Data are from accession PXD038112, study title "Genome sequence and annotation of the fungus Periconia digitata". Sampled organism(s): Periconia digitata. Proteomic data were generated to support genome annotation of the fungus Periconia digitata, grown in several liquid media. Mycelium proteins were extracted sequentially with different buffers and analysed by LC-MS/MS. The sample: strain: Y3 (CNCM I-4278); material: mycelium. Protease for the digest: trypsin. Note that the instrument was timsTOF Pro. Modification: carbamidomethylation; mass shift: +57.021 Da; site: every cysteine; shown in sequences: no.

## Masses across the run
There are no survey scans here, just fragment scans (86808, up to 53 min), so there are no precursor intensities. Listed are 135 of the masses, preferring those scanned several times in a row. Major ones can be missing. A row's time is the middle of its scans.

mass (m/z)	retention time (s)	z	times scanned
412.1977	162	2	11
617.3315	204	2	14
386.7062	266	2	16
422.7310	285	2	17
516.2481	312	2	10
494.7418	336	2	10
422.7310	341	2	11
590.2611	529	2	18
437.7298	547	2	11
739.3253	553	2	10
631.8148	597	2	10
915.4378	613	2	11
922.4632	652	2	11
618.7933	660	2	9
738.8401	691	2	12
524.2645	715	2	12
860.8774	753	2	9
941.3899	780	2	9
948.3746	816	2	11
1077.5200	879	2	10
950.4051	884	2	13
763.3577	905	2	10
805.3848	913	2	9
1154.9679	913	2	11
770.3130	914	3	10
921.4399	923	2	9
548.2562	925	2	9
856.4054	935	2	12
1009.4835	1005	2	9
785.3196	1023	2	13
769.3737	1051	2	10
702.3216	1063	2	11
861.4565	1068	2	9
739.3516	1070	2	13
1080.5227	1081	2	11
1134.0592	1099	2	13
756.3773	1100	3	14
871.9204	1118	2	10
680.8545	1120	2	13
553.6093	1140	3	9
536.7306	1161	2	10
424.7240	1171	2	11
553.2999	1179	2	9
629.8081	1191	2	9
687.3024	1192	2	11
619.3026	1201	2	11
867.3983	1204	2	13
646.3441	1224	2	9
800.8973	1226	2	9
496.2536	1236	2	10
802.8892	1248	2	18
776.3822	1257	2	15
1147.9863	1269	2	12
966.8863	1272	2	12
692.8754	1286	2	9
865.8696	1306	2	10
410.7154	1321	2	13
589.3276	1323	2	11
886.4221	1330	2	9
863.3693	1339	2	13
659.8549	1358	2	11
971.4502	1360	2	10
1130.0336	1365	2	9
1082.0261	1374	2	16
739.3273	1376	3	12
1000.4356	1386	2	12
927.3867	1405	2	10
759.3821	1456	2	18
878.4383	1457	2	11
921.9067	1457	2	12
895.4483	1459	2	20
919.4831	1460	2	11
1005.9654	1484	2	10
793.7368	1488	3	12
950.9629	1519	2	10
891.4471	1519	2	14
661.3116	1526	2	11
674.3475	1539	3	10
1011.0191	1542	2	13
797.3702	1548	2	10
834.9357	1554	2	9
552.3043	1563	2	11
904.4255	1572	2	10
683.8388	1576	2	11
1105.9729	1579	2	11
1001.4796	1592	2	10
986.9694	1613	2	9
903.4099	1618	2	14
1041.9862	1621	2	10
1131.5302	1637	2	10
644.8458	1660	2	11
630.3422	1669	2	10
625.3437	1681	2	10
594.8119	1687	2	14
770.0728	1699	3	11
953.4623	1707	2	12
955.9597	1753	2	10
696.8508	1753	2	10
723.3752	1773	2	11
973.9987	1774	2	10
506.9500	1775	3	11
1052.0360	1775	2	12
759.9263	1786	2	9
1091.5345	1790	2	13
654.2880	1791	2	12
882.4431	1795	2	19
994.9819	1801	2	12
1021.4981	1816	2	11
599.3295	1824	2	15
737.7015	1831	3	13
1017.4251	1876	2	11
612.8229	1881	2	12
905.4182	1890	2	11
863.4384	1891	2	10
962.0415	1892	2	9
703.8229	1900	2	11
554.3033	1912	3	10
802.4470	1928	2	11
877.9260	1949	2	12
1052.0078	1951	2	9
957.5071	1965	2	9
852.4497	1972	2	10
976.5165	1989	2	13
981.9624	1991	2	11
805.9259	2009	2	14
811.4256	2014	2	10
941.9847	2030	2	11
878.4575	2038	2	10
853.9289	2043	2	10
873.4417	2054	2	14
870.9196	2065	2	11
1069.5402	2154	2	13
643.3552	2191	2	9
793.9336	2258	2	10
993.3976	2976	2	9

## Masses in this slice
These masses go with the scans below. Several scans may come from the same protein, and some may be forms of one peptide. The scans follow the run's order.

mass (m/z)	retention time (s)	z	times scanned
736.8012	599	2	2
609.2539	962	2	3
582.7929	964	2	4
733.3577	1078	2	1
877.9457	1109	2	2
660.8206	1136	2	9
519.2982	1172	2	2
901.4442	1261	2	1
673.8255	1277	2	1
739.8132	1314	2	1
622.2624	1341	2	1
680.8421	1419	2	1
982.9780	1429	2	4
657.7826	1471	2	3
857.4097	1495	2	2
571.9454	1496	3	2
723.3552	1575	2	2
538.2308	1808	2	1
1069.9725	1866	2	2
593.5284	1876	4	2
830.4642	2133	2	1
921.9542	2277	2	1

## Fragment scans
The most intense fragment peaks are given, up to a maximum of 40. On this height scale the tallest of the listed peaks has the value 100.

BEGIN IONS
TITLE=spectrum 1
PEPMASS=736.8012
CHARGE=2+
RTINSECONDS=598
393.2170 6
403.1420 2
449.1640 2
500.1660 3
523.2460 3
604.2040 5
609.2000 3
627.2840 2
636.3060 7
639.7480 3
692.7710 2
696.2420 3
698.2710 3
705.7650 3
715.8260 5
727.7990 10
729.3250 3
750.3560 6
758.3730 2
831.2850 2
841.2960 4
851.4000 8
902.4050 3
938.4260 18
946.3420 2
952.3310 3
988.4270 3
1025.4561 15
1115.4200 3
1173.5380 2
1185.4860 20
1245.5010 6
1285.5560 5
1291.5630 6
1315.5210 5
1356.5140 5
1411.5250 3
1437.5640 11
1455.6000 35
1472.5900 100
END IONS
Peak identities:
393.22	y3
636.31	y5
750.36	y6
851.40	y7
938.43	y8
1025.46	y9
1185.49	y10
952.33	b9
692.77	y12-NH3²⁺
604.20	b6-H2O
727.80	prec-H2O²⁺
1472.59	prec
Rank 1: ASECSSTNDQFAR
Match confidence: confident
Source protein: Zn(2)-C6 fungal-type domain-containing protein (PDIGIT_LOCUS5634, A0A9W4UE30)

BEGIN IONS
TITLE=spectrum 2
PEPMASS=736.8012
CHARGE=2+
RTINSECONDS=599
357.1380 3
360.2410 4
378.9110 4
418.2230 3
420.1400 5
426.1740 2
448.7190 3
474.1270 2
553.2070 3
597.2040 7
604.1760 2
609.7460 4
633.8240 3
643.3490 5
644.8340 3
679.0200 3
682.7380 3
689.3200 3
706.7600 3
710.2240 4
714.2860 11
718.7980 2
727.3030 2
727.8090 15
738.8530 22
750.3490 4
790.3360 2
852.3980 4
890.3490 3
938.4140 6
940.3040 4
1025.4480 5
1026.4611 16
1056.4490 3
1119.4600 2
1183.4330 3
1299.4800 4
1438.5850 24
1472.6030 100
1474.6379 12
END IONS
Same precursor as scan 1 and at about the same time. Shared peaks include scan 1's y6, y8 and y9.
Peak identities:
750.35	y6
938.41	y8
1025.45	y9
727.81	prec-H2O²⁺
1472.60	prec
Rank 1: ASECSSTNDQFAR
Match confidence: probable
Source protein: Zn(2)-C6 fungal-type domain-containing protein (PDIGIT_LOCUS5634, A0A9W4UE30)

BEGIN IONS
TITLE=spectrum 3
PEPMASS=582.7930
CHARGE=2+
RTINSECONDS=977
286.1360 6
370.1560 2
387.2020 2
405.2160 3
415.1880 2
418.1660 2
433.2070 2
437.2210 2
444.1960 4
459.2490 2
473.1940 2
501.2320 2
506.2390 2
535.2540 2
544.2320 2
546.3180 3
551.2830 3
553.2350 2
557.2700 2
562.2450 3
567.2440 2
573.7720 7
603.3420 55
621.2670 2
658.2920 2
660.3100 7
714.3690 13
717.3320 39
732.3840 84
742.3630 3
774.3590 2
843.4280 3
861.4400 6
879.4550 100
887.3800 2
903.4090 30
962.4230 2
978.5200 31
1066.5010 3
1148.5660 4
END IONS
Peak identities:
546.32	y5
603.34	y6
732.38	y7
879.46	y8
978.52	y9
286.14	b3
433.21	b4
562.25	b5
714.37	y7-H2O
861.44	y8-H2O
415.19	b4-H2O
544.23	b5-H2O
658.29	b7-H2O
887.38	b9-H2O
Rank 1: GEVFEGGQTIK
Match confidence: confident
Source protein: Glucose-6-phosphate 1-epimerase (PDIGIT_LOCUS3579, A0A9W4U8V6)

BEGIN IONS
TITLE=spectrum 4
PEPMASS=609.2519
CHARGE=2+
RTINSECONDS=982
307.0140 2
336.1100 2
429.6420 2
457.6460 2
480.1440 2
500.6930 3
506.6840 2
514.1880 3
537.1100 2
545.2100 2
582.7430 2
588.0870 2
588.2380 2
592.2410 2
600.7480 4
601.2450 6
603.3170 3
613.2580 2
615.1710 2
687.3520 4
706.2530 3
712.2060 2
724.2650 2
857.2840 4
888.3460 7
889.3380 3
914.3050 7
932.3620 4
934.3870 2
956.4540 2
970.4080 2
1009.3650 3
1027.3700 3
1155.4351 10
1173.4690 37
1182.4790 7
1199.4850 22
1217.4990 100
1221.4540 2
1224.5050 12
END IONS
Peak identities:
932.36	y8
615.17	b5
600.75	prec-NH3²⁺
1217.50	prec
Rank 1: GEVFEGGQTIK, carrying an iron(III) ion in place of three protons (+52.911 Da) at an undetermined site
Match confidence: unlikely
Source protein: Glucose-6-phosphate 1-epimerase (PDIGIT_LOCUS3579, A0A9W4U8V6), if the peptide is right

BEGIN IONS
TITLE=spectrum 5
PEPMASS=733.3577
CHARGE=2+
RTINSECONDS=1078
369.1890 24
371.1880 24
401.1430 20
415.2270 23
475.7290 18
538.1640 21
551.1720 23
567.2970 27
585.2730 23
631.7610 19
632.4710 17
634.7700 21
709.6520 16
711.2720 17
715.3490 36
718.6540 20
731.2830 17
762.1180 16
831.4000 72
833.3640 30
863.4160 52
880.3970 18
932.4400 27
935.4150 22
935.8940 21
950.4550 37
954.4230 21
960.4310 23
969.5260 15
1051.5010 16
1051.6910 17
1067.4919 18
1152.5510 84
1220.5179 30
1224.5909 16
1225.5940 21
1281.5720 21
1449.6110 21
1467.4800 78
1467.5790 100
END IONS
Peak identities:
863.42	y7
950.46	y8
475.73	y8²⁺
1051.50	y9
1152.55	y10
932.44	y8-H2O
1067.49	b10-H2O
Rank 1: ELATTSPQQEFSK
Match confidence: probable
Source protein: Guided entry of tail-anchored proteins 1 (GET1, A0A9W4ULN8)

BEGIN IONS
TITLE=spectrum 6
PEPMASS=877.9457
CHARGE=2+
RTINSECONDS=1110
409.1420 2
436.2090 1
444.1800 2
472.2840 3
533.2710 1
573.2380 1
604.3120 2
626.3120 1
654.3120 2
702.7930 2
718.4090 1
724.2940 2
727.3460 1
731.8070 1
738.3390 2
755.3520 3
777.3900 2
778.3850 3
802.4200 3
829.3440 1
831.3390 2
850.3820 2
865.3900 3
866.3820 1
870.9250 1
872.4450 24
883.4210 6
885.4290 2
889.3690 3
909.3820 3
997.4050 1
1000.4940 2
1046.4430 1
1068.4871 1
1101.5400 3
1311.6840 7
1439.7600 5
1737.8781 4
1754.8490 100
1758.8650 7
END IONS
Peak identities:
472.28	y4
872.45	y8
1000.49	y9
1101.54	y10
1311.68	y12
1439.76	y13
777.39	y14²⁺
444.18	b4
654.31	b6
755.35	b7
883.42	b8
738.34	b7-NH3
866.38	b8-NH3
1754.85	prec
Rank 1: SNNQPLTQPSTDPSLR
Match confidence: probable
Source protein: cAMP-independent regulatory protein pac2 (PDIGIT_LOCUS8323, A0A9W4UGE5)

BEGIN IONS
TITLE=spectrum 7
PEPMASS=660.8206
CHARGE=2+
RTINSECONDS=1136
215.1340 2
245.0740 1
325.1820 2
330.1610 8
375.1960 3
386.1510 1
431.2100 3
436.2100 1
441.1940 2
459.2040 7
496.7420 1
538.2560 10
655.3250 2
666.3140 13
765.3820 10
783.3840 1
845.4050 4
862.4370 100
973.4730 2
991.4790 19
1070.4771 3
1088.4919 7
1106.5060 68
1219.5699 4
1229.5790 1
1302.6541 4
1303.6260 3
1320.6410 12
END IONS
Peak identities: none made
Rank 1: no peptide assigned

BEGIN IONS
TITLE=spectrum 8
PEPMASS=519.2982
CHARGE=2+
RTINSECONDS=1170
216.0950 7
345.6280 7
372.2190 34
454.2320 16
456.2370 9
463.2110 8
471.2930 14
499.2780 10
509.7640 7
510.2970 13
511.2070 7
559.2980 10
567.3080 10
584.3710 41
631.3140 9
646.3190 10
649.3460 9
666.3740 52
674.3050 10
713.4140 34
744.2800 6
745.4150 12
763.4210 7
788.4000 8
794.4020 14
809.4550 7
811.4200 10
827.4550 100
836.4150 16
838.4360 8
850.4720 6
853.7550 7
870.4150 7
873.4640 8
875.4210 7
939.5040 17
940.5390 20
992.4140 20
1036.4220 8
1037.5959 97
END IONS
Peak identities:
372.22	y4
471.29	y5
584.37	y6
713.41	y7
827.46	y8
940.54	y9
454.23	b4
567.31	b5
666.37	b6
763.42	b7
809.46	y8-H2O
649.35	b6-NH3
745.42	b7-H2O
873.46	b9-H2O
510.30	prec-H2O²⁺
1037.60	prec
Rank 1: PLNEIVPAGK
Match confidence: confident
Source protein: Yeast cell wall synthesis Kre9/Knh1-like N-terminal domain-containing protein (PDIGIT_LOCUS7949, A0A9W4XK40)

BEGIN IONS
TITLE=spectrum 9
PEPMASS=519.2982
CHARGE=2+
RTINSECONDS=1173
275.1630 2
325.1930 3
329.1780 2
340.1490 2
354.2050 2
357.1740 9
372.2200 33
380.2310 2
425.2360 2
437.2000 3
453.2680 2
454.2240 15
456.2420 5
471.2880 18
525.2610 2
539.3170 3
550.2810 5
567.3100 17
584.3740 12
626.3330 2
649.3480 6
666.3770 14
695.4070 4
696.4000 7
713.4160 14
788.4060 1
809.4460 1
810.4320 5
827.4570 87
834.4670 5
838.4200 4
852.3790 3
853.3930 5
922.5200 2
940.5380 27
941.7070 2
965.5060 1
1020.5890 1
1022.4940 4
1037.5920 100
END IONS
The same precursor as scan 8 and at about the same time. Shared peaks include scan 8's b5, b6, y4, y5, y6, y7, y8 and y9.
Peak identities:
372.22	y4
471.29	y5
584.37	y6
713.42	y7
827.46	y8
940.54	y9
454.22	b4
567.31	b5
666.38	b6
834.47	b8
695.41	y7-H2O
809.45	y8-H2O
810.43	y8-NH3
922.52	y9-H2O
437.20	b4-NH3
550.28	b5-NH3
649.35	b6-NH3
539.32	a5
1037.59	prec
357.17	int LNE
456.24	int NEIV
Rank 1: PLNEIVPAGK
Match confidence: confident
Source protein: Yeast cell wall synthesis Kre9/Knh1-like N-terminal domain-containing protein (PDIGIT_LOCUS7949, A0A9W4XK40)

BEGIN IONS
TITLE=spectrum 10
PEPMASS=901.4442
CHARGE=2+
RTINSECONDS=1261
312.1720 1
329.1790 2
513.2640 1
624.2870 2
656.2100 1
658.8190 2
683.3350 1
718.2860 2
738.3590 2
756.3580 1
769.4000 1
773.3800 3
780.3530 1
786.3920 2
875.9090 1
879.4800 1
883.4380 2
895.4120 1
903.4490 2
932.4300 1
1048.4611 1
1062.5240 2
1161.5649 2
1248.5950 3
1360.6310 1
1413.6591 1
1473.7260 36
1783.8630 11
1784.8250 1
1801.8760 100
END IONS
Peak identities:
773.38	y7
1161.56	y11
1248.60	y12
329.18	b3
1801.88	prec
Rank 1: QSIPQSTTSVVEDGTPR
Match confidence: probable
Source protein: Glucose-6-phosphate 1-epimerase (PDIGIT_LOCUS3579, A0A9W4U8V6)

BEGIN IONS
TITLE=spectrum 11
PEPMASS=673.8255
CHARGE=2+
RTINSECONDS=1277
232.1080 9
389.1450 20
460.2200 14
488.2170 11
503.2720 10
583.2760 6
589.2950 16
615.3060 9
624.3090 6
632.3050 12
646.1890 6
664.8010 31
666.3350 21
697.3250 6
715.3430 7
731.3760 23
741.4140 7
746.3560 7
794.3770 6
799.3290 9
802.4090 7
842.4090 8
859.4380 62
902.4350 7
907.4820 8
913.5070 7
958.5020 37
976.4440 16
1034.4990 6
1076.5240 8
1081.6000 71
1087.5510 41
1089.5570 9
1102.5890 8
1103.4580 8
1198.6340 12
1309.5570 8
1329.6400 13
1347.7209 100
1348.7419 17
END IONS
Peak identities:
632.31	y5
731.38	y6
802.41	y7
859.44	y8
958.50	y9
1087.55	y10
389.15	b3
488.22	b4
715.34	b7
842.41	y8-NH3
697.33	b7-H2O
232.11	a2
460.22	a4
Rank 1: CVEVGAVNGWQK
Match confidence: confident
Source protein: Glucose-6-phosphate 1-epimerase (PDIGIT_LOCUS3579, A0A9W4U8V6)

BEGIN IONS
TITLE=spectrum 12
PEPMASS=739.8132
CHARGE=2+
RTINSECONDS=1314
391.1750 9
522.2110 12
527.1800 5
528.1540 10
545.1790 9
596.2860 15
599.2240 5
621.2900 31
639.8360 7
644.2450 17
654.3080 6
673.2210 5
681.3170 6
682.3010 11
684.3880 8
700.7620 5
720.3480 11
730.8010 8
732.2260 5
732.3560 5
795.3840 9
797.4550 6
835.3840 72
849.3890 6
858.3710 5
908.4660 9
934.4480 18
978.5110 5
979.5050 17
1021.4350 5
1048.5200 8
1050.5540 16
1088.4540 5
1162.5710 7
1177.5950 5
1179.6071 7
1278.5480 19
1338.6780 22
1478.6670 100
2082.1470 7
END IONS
Peak identities:
391.18	y3
522.21	y4
621.29	y5
720.35	y6
835.38	y7
934.45	y8
1278.55	y11
545.18	b5
644.25	b6
1088.45	b10
527.18	b5-H2O
528.15	b5-NH3
730.80	prec-H2O²⁺
Rank 1: AEDDNVDVVMEDK
Match confidence: confident
Source protein: HTH myb-type domain-containing protein (PDIGIT_LOCUS6538, A0A9W4XJ34)

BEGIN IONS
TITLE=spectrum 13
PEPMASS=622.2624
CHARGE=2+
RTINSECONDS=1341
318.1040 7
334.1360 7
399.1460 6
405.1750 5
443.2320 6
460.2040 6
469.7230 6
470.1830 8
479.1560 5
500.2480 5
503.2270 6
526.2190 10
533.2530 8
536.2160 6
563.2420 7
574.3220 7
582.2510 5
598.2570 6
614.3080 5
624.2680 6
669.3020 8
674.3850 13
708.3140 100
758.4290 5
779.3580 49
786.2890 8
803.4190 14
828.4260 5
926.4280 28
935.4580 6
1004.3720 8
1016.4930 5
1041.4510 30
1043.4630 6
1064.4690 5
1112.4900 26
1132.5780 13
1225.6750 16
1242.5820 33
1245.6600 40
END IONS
Peak identities:
708.31	y6
779.36	y7
926.43	y8
1041.45	y9
1112.49	y10
536.22	b5
405.18	int ADFA
Rank 1: MADFAPDADYK
Match confidence: confident
Source protein: Glucose-6-phosphate 1-epimerase (PDIGIT_LOCUS3579, A0A9W4U8V6)

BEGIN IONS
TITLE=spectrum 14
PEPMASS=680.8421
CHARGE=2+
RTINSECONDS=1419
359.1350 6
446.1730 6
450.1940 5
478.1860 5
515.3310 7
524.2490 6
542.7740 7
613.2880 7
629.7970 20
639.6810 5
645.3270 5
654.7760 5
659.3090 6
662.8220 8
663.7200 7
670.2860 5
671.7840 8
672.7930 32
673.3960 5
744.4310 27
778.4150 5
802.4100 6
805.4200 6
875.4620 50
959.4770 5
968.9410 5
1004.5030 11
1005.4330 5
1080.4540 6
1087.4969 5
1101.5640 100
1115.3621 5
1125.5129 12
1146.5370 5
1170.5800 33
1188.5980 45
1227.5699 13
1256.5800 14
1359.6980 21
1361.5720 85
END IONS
Peak identities: none made
Rank 1: unknown

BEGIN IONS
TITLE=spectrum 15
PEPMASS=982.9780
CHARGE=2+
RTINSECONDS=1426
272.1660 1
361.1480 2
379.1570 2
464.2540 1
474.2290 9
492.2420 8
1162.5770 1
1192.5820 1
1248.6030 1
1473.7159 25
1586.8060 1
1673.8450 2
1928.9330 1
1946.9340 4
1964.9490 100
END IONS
Peak identities:
1248.60	y12
1473.72	y14
1586.81	y15
1673.85	y16
379.16	b3
492.24	b4
1192.58	b11
361.15	b3-H2O
474.23	b4-H2O
1964.95	prec
Rank 1: YQSIPQSTTSVVEDGTPR
Match confidence: probable
Source protein: Glucose-6-phosphate 1-epimerase (PDIGIT_LOCUS3579, A0A9W4U8V6)

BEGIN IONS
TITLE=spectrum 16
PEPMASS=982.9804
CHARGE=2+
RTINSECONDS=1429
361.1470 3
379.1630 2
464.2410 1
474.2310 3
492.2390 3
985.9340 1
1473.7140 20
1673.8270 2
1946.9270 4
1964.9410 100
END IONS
Same precursor as scan 15 and at about the same time. Recurring here: that scan's b3, b4, y14 and y16.
Peak identities:
1473.71	y14
1673.83	y16
379.16	b3
492.24	b4
361.15	b3-H2O
474.23	b4-H2O
Rank 1: YQSIPQSTTSVVEDGTPR
Match confidence: possible
Source protein: Glucose-6-phosphate 1-epimerase (PDIGIT_LOCUS3579, A0A9W4U8V6), if the peptide is right

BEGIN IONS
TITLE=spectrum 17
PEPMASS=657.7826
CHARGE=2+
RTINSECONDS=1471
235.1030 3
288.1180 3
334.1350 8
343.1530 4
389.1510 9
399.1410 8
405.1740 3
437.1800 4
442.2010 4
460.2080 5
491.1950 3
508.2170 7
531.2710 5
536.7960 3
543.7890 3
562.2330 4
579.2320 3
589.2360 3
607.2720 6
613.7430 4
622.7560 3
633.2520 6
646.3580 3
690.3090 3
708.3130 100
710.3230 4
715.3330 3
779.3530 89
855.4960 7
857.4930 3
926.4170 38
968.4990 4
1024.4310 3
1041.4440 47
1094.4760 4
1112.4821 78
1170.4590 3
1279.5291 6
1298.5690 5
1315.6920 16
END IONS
Relative to scan 13, this peptide measures about 71.04 Da heavier. Shared peaks include that scan's y6, y7, y8, y9 and y10.
Peak identities:
708.31	y6
779.35	y7
926.42	y8
1041.44	y9
1112.48	y10
389.15	b4
690.31	y6-H2O
1024.43	y9-NH3
1094.48	y10-H2O
613.74	y11-NH3²⁺
589.24	b6-H2O
334.14	int ADF
405.17	int ADFA
Rank 1: AMADFAPDADYK
Match confidence: probable
Source protein: Glucose-6-phosphate 1-epimerase (PDIGIT_LOCUS3579, A0A9W4U8V6)

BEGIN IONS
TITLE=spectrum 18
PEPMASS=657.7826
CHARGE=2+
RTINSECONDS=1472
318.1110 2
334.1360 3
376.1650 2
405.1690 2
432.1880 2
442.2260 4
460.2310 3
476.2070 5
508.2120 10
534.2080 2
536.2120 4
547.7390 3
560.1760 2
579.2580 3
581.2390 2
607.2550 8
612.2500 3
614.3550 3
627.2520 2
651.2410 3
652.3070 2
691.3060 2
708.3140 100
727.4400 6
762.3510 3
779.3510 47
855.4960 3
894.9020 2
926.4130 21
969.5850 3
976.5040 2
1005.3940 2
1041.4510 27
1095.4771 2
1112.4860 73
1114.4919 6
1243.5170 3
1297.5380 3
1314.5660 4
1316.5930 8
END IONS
Same precursor as scan 17 and at about the same time. Shared peaks include scan 17's y6, y7, y8, y9 and y10.
Peak identities:
708.31	y6
779.35	y7
926.41	y8
1041.45	y9
1112.49	y10
1243.52	y11
536.21	b5
607.26	b6
1005.39	b10
1095.48	y10-NH3
547.74	y10-H2O²⁺
579.26	a6
318.11	int MAD
334.14	int ADF
Rank 1: AMADFAPDADYK
Match confidence: confident
Source protein: Glucose-6-phosphate 1-epimerase (PDIGIT_LOCUS3579, A0A9W4U8V6)

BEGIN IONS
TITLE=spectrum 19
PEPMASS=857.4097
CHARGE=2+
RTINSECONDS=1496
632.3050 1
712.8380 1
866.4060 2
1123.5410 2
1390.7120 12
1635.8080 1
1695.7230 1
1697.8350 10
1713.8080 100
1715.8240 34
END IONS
Peak identities:
632.31	y5
Rank 1: HMVCVEVGAVNGWQK
Match confidence: possible
Source protein: Glucose-6-phosphate 1-epimerase (PDIGIT_LOCUS3579, A0A9W4U8V6), if the peptide is right

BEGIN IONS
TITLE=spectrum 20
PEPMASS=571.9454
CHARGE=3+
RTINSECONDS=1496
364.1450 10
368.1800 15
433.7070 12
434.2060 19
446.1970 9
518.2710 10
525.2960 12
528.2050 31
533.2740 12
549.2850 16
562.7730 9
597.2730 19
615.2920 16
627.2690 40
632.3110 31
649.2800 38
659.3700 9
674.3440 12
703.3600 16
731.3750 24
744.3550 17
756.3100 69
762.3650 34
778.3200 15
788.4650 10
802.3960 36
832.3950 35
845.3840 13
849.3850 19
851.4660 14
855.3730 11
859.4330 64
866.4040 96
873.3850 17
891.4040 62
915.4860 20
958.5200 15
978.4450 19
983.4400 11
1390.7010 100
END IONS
Against scan 11, the neutral mass is about 367.18 Da heavier. Shared peaks include scan 11's y5, y6, y8 and y9. Shifted by that mass: scan 11's b3 to 756.31 (b6 here).
Peak identities:
518.27	y4
632.31	y5
731.38	y6
859.43	y8
958.52	y9
368.18	b3
528.21	b4
627.27	b5
756.31	b6
855.37	b7
983.44	b9
615.29	y5-NH3
Rank 1: HMVCVEVGAVNGWQK
Match confidence: confident
Source protein: Glucose-6-phosphate 1-epimerase (PDIGIT_LOCUS3579, A0A9W4U8V6)

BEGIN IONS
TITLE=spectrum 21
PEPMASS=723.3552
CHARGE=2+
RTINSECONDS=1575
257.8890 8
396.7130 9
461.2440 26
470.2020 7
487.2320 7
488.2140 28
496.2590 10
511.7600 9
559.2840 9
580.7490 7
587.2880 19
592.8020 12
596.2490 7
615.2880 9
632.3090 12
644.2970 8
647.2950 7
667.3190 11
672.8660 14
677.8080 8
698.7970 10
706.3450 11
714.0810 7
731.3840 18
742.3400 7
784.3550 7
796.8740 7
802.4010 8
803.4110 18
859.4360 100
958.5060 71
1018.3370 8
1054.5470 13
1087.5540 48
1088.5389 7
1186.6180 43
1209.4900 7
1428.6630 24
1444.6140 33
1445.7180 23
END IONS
Against scan 11, the neutral mass is about 99.06 Da heavier. Recurring here: scan 11's y5, y6, y7, y8, y9 and y10. Moved by the same mass: that scan's b3 to 488.21 (b4 here), b4 to 587.29 (b5 here).
Peak identities:
461.24	y3
632.31	y5
731.38	y6
802.40	y7
859.44	y8
958.51	y9
1087.55	y10
1186.62	y11
488.21	b4
587.29	b5
644.30	b6
615.29	y5-NH3
470.20	b4-H2O
559.28	a5
1445.72	prec
Rank 1: VCVEVGAVNGWQK
Match confidence: confident
Source protein: Glucose-6-phosphate 1-epimerase (PDIGIT_LOCUS3579, A0A9W4U8V6)

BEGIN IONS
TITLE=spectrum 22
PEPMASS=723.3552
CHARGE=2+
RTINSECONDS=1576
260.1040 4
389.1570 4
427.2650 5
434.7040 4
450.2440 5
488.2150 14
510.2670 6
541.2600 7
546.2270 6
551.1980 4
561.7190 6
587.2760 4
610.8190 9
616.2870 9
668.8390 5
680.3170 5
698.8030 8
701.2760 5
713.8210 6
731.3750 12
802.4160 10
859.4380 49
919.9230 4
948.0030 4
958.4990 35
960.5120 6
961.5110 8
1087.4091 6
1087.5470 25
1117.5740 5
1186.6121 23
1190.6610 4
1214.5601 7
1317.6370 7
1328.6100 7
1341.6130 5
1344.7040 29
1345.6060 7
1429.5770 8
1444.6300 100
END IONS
The same precursor as scan 21 and at about the same time. Shared peaks include that scan's b4, b5, y6, y7, y8, y9, y10 and y11.
Peak identities:
731.38	y6
802.42	y7
859.44	y8
958.50	y9
1087.55	y10
1186.61	y11
260.10	b2
488.22	b4
587.28	b5
1328.61	y12-H2O
Rank 1: VCVEVGAVNGWQK
Match confidence: confident
Source protein: Glucose-6-phosphate 1-epimerase (PDIGIT_LOCUS3579, A0A9W4U8V6)

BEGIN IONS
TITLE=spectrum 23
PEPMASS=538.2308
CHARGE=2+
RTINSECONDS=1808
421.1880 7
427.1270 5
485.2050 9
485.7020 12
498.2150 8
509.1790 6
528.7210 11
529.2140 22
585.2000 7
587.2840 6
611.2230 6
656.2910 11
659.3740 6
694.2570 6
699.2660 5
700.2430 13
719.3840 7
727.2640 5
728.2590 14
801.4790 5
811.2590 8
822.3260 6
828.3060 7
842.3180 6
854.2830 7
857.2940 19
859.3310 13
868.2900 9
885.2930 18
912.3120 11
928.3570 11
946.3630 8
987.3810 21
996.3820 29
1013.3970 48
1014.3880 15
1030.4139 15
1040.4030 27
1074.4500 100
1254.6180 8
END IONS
Peak identities: none made
Rank 1: unidentified

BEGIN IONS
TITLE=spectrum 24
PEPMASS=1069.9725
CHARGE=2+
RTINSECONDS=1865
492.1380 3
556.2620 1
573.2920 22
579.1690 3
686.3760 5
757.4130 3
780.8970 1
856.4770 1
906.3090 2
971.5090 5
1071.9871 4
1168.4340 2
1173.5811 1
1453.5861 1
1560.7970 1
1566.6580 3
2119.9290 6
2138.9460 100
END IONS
Peak identities: none made
Rank 1: no reliable match

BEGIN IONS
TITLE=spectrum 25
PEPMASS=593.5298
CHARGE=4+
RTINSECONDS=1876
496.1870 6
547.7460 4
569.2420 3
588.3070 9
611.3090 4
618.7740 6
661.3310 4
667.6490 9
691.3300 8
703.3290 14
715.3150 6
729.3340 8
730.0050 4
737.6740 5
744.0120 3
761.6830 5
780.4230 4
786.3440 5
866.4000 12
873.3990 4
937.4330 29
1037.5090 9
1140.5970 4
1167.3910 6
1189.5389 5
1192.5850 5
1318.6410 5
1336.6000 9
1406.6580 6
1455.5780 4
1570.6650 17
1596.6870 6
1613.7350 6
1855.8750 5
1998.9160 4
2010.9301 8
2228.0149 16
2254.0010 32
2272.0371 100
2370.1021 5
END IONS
Peak identities: none made
Rank 1: unknown

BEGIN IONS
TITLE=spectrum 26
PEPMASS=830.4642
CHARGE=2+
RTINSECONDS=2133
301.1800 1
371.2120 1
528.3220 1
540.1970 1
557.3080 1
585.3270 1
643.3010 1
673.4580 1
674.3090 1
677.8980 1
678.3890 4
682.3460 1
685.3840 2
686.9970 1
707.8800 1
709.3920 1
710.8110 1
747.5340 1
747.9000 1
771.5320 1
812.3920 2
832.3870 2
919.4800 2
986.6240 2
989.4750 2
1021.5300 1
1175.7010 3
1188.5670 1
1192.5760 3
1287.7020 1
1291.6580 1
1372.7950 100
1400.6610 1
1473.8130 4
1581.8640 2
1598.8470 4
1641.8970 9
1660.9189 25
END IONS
Peak identities:
771.53	y7
986.62	y9
1372.80	y13
1473.81	y14
674.31	b6
1188.57	b11
528.32	y10-H2O²⁺
677.90	y13-H2O²⁺
678.39	y13-NH3²⁺
Rank 1: WTPTTSNTVSLVLLK
Match confidence: unlikely
Source protein: Yeast cell wall synthesis Kre9/Knh1-like N-terminal domain-containing protein (PDIGIT_LOCUS7949, A0A9W4XK40), if the peptide is right

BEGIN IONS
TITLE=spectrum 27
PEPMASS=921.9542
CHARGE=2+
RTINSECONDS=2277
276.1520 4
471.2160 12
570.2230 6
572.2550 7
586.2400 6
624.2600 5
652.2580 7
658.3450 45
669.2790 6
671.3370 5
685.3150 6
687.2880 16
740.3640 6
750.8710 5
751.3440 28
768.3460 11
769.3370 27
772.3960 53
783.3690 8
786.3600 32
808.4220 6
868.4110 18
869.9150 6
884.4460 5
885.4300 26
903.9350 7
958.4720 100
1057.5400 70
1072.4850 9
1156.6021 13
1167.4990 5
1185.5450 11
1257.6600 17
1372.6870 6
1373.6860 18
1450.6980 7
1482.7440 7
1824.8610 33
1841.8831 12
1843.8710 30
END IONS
Peak identities:
276.15	y2
658.35	y5
772.40	y6
958.47	y7
1057.54	y8
1156.60	y9
1257.66	y10
1372.69	y11
750.87	y12²⁺
471.22	b4
586.24	b5
687.29	b6
786.36	b7
885.43	b8
1185.55	b10
1482.74	y12-H2O
669.28	b6-H2O
768.35	b7-H2O
769.34	b7-NH3
868.41	b8-NH3
Rank 1: DNLQDTVVWNPWVEK
Match confidence: confident
Source protein: Glucose-6-phosphate 1-epimerase (PDIGIT_LOCUS3579, A0A9W4U8V6)

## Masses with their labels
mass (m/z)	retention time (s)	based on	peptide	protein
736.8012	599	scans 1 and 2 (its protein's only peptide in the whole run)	ASECSSTNDQFAR	Zn(2)-C6 fungal-type domain-containing protein (A0A9W4UE30) (rests on one peptide)
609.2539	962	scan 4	GEVFEGGQTIK plus an iron(III) ion in place of three protons (+52.911 Da), site not determined (only a guess)	Glucose-6-phosphate 1-epimerase (A0A9W4U8V6), if the peptide is right
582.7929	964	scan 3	GEVFEGGQTIK	Glucose-6-phosphate 1-epimerase (A0A9W4U8V6)
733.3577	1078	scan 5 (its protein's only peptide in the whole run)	ELATTSPQQEFSK	GET1 (rests on one peptide)
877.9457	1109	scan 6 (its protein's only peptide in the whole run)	SNNQPLTQPSTDPSLR	cAMP-independent regulatory protein pac2 (A0A9W4UGE5) (rests on one peptide)
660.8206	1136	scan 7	not assigned	-
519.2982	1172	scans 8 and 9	PLNEIVPAGK	Yeast cell wall synthesis Kre9/Knh1-like N-terminal domain-containing protein (A0A9W4XK40)
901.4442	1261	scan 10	QSIPQSTTSVVEDGTPR	Glucose-6-phosphate 1-epimerase (A0A9W4U8V6)
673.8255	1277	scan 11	CVEVGAVNGWQK	Glucose-6-phosphate 1-epimerase (A0A9W4U8V6)
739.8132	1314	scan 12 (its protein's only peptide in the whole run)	AEDDNVDVVMEDK	HTH myb-type domain-containing protein (A0A9W4XJ34) (rests on one peptide)
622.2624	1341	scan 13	MADFAPDADYK	Glucose-6-phosphate 1-epimerase (A0A9W4U8V6)
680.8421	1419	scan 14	not assigned	-
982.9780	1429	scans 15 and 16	YQSIPQSTTSVVEDGTPR	Glucose-6-phosphate 1-epimerase (A0A9W4U8V6)
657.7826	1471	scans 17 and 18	AMADFAPDADYK	Glucose-6-phosphate 1-epimerase (A0A9W4U8V6)
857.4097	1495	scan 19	HMVCVEVGAVNGWQK (uncertain)	Glucose-6-phosphate 1-epimerase (A0A9W4U8V6), if the peptide is right
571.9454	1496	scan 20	HMVCVEVGAVNGWQK	Glucose-6-phosphate 1-epimerase (A0A9W4U8V6)
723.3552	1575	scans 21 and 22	VCVEVGAVNGWQK	Glucose-6-phosphate 1-epimerase (A0A9W4U8V6)
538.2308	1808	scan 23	not assigned	-
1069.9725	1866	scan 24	not assigned	-
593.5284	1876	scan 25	not assigned	-
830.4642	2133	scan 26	WTPTTSNTVSLVLLK (only a guess)	Yeast cell wall synthesis Kre9/Knh1-like N-terminal domain-containing protein (A0A9W4XK40), if the peptide is right
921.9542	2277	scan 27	DNLQDTVVWNPWVEK	Glucose-6-phosphate 1-epimerase (A0A9W4U8V6)

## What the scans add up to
- Scans 3, 10, 11, 13, 15, 17, 18, 20, 21, 22 and 27: 9 peptides of Glucose-6-phosphate 1-epimerase (PDIGIT_LOCUS3579, A0A9W4U8V6). These scans cover residues 235-252, 258-272, 275-301 and 305-315 of its 318 residues. Scans 4, 16 and 19 may belong here too.